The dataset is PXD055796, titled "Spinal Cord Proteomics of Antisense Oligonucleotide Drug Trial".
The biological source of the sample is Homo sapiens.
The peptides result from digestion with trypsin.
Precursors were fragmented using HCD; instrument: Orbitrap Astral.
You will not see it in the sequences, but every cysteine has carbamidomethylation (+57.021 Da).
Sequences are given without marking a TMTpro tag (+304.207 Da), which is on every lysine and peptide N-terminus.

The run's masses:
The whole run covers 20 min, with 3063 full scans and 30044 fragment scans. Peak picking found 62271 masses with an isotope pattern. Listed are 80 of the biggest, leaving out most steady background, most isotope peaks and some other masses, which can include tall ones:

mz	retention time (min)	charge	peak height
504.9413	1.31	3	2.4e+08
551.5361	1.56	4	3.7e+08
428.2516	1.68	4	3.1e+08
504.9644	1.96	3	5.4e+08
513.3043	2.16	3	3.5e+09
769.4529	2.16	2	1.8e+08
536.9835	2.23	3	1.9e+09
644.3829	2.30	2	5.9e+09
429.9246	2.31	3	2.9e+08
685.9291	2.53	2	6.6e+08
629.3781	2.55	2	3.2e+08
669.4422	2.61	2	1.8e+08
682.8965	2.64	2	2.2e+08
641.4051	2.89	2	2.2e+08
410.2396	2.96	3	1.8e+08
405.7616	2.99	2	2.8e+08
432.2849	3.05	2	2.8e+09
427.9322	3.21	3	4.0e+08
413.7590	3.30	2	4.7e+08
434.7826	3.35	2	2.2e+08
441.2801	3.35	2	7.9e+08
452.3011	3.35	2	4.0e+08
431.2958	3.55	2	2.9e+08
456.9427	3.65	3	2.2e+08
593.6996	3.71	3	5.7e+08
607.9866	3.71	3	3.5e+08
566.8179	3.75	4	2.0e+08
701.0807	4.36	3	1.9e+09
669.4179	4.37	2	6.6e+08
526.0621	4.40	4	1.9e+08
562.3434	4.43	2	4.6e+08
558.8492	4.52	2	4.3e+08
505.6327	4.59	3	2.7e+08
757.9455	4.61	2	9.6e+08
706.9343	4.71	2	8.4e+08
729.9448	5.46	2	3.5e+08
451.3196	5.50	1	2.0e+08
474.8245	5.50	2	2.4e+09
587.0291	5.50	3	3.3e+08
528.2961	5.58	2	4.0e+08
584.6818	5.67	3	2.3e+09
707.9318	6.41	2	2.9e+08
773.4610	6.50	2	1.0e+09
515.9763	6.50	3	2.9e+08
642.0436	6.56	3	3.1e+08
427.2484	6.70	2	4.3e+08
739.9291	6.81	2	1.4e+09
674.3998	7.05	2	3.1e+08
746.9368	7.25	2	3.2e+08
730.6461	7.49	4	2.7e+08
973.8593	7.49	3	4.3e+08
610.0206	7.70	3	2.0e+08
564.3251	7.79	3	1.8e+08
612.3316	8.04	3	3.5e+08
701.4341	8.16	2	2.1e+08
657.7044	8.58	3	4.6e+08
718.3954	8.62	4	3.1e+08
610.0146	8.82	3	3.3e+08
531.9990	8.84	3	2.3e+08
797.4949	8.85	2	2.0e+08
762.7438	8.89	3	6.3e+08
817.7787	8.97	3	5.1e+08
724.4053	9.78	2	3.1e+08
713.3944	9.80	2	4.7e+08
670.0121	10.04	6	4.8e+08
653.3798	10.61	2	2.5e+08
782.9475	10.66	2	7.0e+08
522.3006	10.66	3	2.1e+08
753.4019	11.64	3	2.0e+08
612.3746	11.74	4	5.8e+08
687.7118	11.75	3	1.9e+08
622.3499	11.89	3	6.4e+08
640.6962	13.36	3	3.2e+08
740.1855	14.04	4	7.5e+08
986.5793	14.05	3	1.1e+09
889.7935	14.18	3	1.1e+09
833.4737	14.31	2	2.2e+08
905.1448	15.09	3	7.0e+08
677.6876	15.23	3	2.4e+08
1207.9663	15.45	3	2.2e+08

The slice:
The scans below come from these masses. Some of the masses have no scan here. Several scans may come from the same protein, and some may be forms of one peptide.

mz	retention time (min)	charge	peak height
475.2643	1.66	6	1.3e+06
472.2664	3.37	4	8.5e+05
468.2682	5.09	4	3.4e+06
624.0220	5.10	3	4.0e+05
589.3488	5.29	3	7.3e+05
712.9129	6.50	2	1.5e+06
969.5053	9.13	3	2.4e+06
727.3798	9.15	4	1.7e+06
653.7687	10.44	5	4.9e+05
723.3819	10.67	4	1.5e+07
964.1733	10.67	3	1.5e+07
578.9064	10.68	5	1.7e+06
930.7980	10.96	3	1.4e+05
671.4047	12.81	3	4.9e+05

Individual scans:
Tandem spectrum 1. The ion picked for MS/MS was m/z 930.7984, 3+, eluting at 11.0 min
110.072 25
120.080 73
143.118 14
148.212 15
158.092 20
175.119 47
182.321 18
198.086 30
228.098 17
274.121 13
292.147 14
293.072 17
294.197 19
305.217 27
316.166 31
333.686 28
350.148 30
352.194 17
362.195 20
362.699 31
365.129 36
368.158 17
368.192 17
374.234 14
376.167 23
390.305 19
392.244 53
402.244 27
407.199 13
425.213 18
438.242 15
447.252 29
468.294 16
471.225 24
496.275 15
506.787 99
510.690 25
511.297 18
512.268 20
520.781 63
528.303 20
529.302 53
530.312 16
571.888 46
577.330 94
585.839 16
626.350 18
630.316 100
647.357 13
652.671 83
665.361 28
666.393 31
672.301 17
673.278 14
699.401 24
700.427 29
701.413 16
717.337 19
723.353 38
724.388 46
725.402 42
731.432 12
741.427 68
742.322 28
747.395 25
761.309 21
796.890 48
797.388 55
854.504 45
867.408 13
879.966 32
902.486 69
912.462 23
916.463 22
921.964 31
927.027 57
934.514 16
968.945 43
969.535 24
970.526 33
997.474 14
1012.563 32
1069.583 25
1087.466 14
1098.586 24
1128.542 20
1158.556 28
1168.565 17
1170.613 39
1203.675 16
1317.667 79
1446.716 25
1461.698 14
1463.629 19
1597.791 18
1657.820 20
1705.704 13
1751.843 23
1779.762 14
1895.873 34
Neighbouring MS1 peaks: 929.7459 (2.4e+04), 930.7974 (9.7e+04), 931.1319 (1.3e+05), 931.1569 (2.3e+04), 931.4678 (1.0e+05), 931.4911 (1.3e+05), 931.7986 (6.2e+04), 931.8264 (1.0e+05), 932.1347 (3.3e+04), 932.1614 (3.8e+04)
Call: SHHGLGFLCCFGGSDIPEINLR (prob. 0.99)
From: Disheveled-associated activator of morphogenesis 2 (DAAM2, Q86T65)
Labelled peaks: b8^2+ (577.330), y12 (1317.667), immonium F (120.080), y6 (741.427), b7^2+ (520.781), b2 (529.302), b1 (392.244), y1 (175.119), y6-NH3 (724.388), y7 (854.504), b15^2+ (968.945), y11 (1170.613), internal CFG (365.129), y6-NH3^2+ (362.699), b6^2+ (447.252), b3^2+ (333.686), y3 (402.244), immonium H (110.072), y8 (969.535), y1-NH3 (158.092), b4^2+ (362.195), b2-H2O (511.297), y5-H2O (626.350), b6-H2O^2+ (438.242), y15-NH3^2+ (867.408)

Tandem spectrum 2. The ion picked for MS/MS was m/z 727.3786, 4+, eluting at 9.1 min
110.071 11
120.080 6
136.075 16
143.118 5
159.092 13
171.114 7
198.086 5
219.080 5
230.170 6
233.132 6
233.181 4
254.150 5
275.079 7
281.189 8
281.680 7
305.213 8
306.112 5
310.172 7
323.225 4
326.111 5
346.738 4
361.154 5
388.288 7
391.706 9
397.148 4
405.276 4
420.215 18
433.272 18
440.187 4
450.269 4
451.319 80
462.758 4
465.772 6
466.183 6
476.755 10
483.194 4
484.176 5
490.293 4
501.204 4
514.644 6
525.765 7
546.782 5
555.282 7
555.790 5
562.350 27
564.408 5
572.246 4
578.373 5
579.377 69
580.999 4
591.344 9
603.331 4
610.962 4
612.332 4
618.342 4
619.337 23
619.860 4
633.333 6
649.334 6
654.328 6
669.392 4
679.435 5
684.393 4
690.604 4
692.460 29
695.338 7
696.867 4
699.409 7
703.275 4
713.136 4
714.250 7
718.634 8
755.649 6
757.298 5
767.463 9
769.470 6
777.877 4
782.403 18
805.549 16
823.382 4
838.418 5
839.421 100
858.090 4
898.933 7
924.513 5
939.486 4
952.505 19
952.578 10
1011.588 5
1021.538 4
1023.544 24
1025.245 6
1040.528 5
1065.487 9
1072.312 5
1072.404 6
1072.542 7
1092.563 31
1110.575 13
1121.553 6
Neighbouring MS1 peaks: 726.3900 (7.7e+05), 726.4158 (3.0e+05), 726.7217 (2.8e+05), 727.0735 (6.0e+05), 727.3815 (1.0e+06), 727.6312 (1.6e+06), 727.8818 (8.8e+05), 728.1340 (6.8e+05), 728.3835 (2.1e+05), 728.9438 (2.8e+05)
Call: QGEYGLASICNGGGGASAM[+15.9949]LIQK (prob. 0.99)
From: Acetyl-CoA acetyltransferase, mitochondrial (ACAT1, P24752)
Labelled peaks: b5 (839.421), y1 (451.319), y2 (579.377), b8-H2O (1092.563), y3 (692.460), y2-NH3 (562.350), b7 (1023.544), b3 (619.337), b6 (952.505), b1 (433.272), b4 (782.403), y4 (805.549), immonium Y (136.075), b8 (1110.575), y5 (952.578), y8^2+ (591.344), tag ion (305.213), internal CN (275.079), y2-NH3^2+ (281.680), internal GL (171.114), internal SAM[+15.9949] (306.112), internal SIC (361.154), internal AM[+15.9949] (219.080), internal GL-CO (143.118), a6 (924.513), b2 (490.293), y12-NH3^2+ (696.867), a1 (405.276), y9^2+ (619.860), y3^2+ (346.738)

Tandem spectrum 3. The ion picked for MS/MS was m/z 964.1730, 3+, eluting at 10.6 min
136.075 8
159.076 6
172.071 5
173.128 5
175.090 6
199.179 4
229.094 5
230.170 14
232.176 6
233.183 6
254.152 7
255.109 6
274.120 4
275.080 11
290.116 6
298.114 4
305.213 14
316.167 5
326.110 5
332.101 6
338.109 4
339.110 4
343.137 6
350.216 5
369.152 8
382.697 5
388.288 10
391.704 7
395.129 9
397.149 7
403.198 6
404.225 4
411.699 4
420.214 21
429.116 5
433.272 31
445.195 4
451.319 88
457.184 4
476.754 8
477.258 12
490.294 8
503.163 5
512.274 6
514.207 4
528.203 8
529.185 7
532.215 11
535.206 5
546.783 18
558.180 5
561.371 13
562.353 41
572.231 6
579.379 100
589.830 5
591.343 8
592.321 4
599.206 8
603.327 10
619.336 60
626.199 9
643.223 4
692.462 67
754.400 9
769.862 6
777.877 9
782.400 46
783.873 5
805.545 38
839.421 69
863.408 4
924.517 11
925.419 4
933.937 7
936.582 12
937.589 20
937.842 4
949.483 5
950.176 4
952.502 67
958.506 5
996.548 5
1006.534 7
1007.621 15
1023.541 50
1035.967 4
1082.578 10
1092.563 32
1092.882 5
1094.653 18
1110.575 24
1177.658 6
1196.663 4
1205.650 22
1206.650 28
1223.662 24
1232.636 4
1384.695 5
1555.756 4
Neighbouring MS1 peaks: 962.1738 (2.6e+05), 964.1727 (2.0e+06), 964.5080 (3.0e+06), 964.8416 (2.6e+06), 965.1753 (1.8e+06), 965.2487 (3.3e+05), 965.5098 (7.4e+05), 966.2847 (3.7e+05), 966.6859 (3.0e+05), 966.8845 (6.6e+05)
Compared with scan 2, this peptide measures about 15.99 Da lighter. Shared peaks include scan 2's b5, b6, b7, b8, y1, y2, y3 and y4. Shifted by that mass: that scan's y5 to 936.582.
Call: QGEYGLASICNGGGGASAMLIQK (prob. 0.99)
From: Acetyl-CoA acetyltransferase, mitochondrial (ACAT1, P24752)
Labelled peaks: y2 (579.379), y1 (451.319), b5 (839.421), b6 (952.502), y3 (692.462), b3 (619.336), b7 (1023.541), b4 (782.400), y2-NH3 (562.353), y4 (805.545), b8-H2O (1092.563), b1 (433.272), b9-H2O 13C (1206.650), b8 (1110.575), b9 (1223.662), b9-H2O (1205.650), y7 (1094.653), y6 (1007.621), tag ion (305.213), y2-H2O (561.371), y5 (936.582), internal CN (275.080), a8 (1082.578), a4 (754.400), b2 (490.294), a3 (591.343), immonium Y (136.075), internal CNG (332.101), internal SAM (290.116), internal SAML (403.198), internal AS (159.076), internal NGG (229.094), internal AML (316.167), internal NG (172.071), internal IC (274.120)

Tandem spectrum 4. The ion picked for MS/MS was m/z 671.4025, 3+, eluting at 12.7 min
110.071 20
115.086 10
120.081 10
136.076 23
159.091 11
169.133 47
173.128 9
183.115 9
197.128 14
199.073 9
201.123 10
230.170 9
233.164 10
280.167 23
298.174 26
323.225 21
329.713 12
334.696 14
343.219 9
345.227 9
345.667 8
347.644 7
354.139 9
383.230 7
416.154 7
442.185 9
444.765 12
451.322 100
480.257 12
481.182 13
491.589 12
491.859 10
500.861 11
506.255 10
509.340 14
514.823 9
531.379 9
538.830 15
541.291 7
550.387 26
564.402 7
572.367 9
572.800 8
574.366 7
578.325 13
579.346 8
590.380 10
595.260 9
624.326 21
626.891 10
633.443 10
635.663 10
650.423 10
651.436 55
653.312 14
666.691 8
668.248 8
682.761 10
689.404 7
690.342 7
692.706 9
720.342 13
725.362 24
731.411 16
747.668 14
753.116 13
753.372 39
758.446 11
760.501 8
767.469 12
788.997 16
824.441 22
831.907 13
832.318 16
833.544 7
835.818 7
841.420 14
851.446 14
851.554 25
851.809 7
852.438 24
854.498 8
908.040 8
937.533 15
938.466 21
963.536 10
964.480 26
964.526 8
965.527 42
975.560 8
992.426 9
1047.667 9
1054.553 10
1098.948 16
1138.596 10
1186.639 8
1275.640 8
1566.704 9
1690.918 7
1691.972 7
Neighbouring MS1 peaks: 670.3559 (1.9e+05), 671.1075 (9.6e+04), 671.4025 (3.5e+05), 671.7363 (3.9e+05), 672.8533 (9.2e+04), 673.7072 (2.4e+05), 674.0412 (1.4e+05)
Call: FGN[+0.9840]EVIPVTVTVK (prob. 0.95)
From: Acetyl-CoA acetyltransferase, mitochondrial (ACAT1, P24752)
Labelled peaks: y1 (451.322), y3 (651.436), b6 (965.527), b4 (753.372), internal PVT (298.174), y2 (550.387), y5 (851.554), b5 (852.438), internal PVT-H2O (280.167), a5 (824.441), b3 (624.326), a6 (937.533), immonium F (120.081), y8-NH3^2+ (572.367), y7 (1047.667), y5-H2O (833.544)

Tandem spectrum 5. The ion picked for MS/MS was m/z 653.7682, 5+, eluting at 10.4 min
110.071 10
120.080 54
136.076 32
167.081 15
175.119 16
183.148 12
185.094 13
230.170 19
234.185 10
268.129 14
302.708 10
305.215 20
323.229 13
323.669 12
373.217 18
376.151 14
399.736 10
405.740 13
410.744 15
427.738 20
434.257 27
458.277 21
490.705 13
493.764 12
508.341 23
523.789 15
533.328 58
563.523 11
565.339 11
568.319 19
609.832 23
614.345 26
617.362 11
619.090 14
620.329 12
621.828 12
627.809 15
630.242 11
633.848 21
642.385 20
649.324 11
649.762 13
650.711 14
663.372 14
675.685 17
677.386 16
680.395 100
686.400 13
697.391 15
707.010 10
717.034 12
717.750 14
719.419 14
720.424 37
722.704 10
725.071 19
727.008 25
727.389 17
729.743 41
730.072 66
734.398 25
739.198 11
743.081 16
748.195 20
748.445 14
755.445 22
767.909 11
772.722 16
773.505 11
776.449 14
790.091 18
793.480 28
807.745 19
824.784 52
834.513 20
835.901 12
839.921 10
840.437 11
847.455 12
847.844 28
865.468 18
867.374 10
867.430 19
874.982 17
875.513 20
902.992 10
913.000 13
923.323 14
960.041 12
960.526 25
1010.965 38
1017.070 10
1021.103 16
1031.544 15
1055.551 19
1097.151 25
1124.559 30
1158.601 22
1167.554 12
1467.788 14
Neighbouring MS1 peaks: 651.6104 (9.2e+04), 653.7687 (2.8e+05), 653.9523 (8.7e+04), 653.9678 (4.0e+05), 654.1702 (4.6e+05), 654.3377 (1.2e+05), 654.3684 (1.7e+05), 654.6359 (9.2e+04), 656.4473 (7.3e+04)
Call: EVFLPSTPGLGMHVEVKDPDGK (prob. 0.99)
From: Transmembrane emp24 domain-containing protein 4 (TMED4, Q7Z7H5)
Labelled peaks: b3 (680.395), y15^3+ 13C (730.072), b2 (533.328), immonium F (120.080), y18^3+ (824.784), y15^3+ (729.743), y4 (720.424), b4 (793.480), b1 (434.257), y12^2+ (960.526), y2 (508.341), tag ion (305.215), y14^3+ (697.391), internal EVKD (776.449), y8^2+ (748.445), y13^2+ (1017.070), immonium H (110.071)

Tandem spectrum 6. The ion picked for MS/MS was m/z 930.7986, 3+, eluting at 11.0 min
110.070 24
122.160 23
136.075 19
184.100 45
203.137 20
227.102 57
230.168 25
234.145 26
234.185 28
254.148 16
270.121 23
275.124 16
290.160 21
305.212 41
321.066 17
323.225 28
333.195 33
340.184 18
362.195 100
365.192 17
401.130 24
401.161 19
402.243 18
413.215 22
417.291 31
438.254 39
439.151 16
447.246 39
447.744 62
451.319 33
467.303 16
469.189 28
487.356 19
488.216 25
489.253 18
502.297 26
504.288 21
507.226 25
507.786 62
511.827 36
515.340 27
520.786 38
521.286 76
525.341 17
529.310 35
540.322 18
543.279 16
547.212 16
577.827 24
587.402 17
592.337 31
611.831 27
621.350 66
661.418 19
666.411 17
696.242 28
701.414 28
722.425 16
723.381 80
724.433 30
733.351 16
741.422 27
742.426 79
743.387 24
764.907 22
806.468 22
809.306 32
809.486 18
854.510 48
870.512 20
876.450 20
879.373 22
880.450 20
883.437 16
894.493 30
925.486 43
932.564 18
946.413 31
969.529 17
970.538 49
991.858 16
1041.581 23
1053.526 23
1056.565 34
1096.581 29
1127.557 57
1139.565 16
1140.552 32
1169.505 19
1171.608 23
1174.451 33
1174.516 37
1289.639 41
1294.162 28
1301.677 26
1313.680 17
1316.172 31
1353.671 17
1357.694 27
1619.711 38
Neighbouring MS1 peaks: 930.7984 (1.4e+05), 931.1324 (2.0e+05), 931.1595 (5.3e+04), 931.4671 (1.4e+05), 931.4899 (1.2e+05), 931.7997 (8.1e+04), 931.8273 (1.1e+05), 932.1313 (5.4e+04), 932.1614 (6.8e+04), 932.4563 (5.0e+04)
The same precursor as scan 1 and at about the same time. Recurring here: scan 1's b2, b4^2+, b6^2+, b7^2+, y3, y6, y7 and y8.
Call: SHHGLGFLCCFGGSDIPEINLR (prob. 0.99)
From: Disheveled-associated activator of morphogenesis 2 (DAAM2, Q86T65)
Labelled peaks: b4^2+ (362.195), b4 (723.381), y7 (854.510), tag ion (305.212), b6^2+ (447.246), y14-H2O (1619.711), b7^2+ (520.786), b2 (529.310), y9 (1056.565), y10-NH3 (1096.581), y4 (515.340), y6 (741.422), immonium H (110.070), y3 (402.243), y8 (969.529), b9 (1313.680)

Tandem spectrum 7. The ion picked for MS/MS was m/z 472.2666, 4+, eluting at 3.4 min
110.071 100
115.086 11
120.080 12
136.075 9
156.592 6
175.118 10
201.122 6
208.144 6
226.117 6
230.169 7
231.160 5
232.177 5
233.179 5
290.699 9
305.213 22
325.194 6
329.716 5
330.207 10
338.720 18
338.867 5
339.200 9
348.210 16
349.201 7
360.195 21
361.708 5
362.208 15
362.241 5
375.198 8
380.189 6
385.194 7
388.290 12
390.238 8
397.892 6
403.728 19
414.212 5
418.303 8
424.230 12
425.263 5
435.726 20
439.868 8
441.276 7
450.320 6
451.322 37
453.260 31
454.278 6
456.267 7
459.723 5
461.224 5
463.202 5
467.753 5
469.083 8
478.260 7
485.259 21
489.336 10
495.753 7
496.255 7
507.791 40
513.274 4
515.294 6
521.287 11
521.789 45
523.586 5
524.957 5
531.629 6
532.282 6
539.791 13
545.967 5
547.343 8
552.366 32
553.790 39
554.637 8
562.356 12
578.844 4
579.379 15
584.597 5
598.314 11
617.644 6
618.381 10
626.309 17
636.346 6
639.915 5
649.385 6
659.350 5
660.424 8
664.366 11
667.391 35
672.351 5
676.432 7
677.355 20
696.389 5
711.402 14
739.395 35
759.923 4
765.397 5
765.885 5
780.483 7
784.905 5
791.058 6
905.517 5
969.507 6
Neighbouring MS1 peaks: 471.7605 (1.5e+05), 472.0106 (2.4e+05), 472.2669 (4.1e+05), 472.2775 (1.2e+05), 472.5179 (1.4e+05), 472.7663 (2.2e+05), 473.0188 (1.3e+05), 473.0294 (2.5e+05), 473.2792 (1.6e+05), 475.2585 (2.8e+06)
Call: RFDM[+15.9949]VHIDTK (prob. 0.99)
From: Disheveled-associated activator of morphogenesis 2 (DAAM2, Q86T65)
Labelled peaks: immonium H (110.071), b6^2+ (553.790), y1 (451.322), y3 (667.391), y2 (552.366), tag ion (305.213), b5^2+ (485.259), b4^2+ (435.726), b3^2+ (362.208), immonium F (120.080), y4 (780.483), prec-CH4SO^4+ (456.267), b5 (969.507), y3-H2O^2+ (325.194), y3-H2O (649.385), b5-CH4SO (905.517), b1^2+ (231.160)

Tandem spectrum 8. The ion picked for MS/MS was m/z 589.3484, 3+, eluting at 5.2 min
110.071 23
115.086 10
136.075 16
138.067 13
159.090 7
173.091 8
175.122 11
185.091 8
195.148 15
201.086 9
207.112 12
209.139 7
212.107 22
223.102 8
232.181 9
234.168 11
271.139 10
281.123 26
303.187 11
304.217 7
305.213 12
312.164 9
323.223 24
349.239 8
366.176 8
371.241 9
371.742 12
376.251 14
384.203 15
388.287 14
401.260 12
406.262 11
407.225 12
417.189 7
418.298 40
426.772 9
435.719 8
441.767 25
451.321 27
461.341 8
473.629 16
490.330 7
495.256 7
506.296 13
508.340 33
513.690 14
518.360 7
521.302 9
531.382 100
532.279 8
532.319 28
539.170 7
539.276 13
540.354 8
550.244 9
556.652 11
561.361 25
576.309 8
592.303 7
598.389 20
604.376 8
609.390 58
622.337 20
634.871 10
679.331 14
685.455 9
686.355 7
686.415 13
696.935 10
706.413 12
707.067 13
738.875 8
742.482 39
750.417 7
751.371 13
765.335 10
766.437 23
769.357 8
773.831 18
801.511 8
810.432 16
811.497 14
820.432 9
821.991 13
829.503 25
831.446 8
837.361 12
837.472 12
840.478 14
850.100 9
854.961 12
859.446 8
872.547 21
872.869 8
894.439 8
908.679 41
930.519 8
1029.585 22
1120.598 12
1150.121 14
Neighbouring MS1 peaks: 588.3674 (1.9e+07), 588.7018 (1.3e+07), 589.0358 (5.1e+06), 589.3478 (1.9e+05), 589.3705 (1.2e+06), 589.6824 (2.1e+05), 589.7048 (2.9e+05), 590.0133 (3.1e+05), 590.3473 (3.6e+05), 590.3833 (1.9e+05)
Call: ILPGGSAEQTGK (prob. 0.99)
From: Protein piccolo (PCLO, Q9Y6V0)
Labelled peaks: b2 (531.382), y3 (609.390), b1 (418.298), b5 (742.482), y2 (508.340), y1 (451.321), b6 (829.503), b8 (1029.585), b6-H2O (811.497), y9-H2O (1120.598), tag ion (305.213), b4 (685.455), a6 (801.511), y2-H2O (490.330)

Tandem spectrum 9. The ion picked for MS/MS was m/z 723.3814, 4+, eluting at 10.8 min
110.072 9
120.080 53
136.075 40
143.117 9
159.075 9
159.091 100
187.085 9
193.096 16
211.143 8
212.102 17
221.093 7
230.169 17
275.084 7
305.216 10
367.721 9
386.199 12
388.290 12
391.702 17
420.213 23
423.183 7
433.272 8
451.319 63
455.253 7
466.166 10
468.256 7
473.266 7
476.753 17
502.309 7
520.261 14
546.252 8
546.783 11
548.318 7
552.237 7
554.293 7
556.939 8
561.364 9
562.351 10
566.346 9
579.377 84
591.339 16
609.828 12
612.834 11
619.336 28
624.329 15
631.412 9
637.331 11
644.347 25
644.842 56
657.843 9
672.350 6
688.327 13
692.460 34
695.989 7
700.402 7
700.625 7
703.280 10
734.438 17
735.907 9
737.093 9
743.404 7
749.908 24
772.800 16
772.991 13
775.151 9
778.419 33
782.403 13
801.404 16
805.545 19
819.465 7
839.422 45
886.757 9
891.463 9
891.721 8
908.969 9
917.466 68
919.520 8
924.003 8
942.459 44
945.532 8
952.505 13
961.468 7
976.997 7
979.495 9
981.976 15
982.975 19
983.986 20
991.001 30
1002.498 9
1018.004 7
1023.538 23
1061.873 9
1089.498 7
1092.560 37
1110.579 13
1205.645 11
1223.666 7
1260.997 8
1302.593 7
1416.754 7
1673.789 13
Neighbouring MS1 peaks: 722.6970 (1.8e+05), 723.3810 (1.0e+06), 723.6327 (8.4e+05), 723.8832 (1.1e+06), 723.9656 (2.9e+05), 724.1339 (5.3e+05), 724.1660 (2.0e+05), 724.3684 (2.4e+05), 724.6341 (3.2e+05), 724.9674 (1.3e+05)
The same neutral mass as scan 3, in a different charge state and at about the same time. Recurring here: scan 3's b6, b7, b8, b9, y1, y2, y3 and y4.
Call: QGEYGLASICNGGGGASAMLIQK (prob. 0.99)
From: Acetyl-CoA acetyltransferase, mitochondrial (ACAT1, P24752)
Labelled peaks: y2 (579.377), y1 (451.319), b5 (839.422), immonium Y (136.075), b8-H2O (1092.560), y3 (692.460), b3 (619.336), b7 (1023.538), y4 (805.545), a3 (591.339), b8 (1110.579), b6 (952.505), b4 (782.403), b9-H2O (1205.645), y2-NH3 (562.351), tag ion (305.216), y2-H2O (561.364), b1 (433.272), b9 (1223.666), b2-NH3 (473.266)
Likely interfering peptide: DGFFGNPLAPNPADK (3+), giving y2 (566.346), b3 (624.329), y4 (734.438), b6 (942.459), y6 (945.532)

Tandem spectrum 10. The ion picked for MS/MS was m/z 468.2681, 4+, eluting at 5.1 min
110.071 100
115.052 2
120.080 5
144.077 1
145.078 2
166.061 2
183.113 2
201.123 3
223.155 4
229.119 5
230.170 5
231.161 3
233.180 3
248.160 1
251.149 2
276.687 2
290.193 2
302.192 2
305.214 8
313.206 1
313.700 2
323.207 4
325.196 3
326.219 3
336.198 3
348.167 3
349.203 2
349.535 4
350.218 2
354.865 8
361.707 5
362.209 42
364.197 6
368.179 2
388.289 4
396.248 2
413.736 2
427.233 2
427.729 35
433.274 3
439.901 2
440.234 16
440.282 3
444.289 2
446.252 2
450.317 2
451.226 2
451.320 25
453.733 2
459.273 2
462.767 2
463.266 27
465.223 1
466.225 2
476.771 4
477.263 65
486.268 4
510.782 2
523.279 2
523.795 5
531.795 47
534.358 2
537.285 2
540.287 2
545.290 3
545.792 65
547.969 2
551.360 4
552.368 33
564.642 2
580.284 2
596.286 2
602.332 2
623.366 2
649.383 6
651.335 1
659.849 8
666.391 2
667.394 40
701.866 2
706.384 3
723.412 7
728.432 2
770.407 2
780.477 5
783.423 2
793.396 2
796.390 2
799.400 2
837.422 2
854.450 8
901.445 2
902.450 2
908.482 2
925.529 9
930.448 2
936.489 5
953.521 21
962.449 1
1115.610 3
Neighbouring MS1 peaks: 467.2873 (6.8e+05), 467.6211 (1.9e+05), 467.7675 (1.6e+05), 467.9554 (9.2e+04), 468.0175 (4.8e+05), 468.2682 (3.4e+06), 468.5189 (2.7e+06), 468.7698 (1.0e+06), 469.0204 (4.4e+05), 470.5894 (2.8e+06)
Relative to scan 7, the neutral mass is about 15.99 Da lighter. Recurring here: that scan's b1^2+, b3^2+, y1, y2, y3 and y4. Shifted by that mass, divided by the ion's charge: scan 7's b4^2+ to 427.729, b5 to 953.521, b5^2+ to 477.263, b6^2+ to 545.792.
Call: RFDMVHIDTK (prob. 0.99)
From: Disheveled-associated activator of morphogenesis 2 (DAAM2, Q86T65)
Labelled peaks: immonium H (110.071), b6^2+ (545.792), b5^2+ (477.263), b3^2+ (362.209), y3 (667.394), b4^2+ (427.729), y2 (552.368), y1 (451.320), b5 (953.521), b8^3+ (440.234), a5 (925.529), b4 (854.450), tag ion (305.214), b8^2+ (659.849), b3 (723.412), b6^3+ (364.197), y3-H2O (649.383), b5-NH3 (936.489), internal ID (229.119), y4 (780.477), immonium F (120.080), internal HI-CO (223.155), b3-NH3 (706.384), b1^2+ (231.161), y3-H2O^2+ (325.196), internal ID-CO (201.123), b7^2+ (602.332), b4-NH3 (837.422), y2-H2O (534.358), b6-NH3^2+ (537.285), y5^2+ (459.273), internal HI (251.149), y2^2+ (276.687), internal VHI (350.218), b8-NH3^2+ (651.335)

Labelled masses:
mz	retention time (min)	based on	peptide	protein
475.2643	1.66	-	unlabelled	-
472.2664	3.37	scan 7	RFDM[+15.9949]VHIDTK	DAAM2
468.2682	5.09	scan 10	RFDMVHIDTK	DAAM2
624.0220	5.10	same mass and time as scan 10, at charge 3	RFDMVHIDTK	DAAM2
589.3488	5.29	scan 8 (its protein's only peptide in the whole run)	ILPGGSAEQTGK	PCLO (rests on one peptide)
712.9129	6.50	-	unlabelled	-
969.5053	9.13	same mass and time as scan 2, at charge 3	QGEYGLASICNGGGGASAM[+15.9949]LIQK	ACAT1
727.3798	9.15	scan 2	QGEYGLASICNGGGGASAM[+15.9949]LIQK	ACAT1
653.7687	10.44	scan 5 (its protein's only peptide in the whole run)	EVFLPSTPGLGMHVEVKDPDGK	TMED4 (rests on one peptide)
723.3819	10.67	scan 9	QGEYGLASICNGGGGASAMLIQK	ACAT1
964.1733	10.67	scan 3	QGEYGLASICNGGGGASAMLIQK	ACAT1
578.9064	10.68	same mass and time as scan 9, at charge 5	QGEYGLASICNGGGGASAMLIQK	ACAT1
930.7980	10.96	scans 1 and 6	SHHGLGFLCCFGGSDIPEINLR	DAAM2
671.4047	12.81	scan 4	FGN[+0.9840]EVIPVTVTVK	ACAT1

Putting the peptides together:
- Scans 1, 6, 7 and 10: 2 peptides of Disheveled-associated activator of morphogenesis 2 (DAAM2, Q86T65). These scans cover residues 7-28 and 345-354 of its 1068 residues.
- Scans 2, 3, 4 and 9: 2 peptides of Acetyl-CoA acetyltransferase, mitochondrial (ACAT1, P24752). These scans cover residues 231-243 and 404-426 of its 427 residues.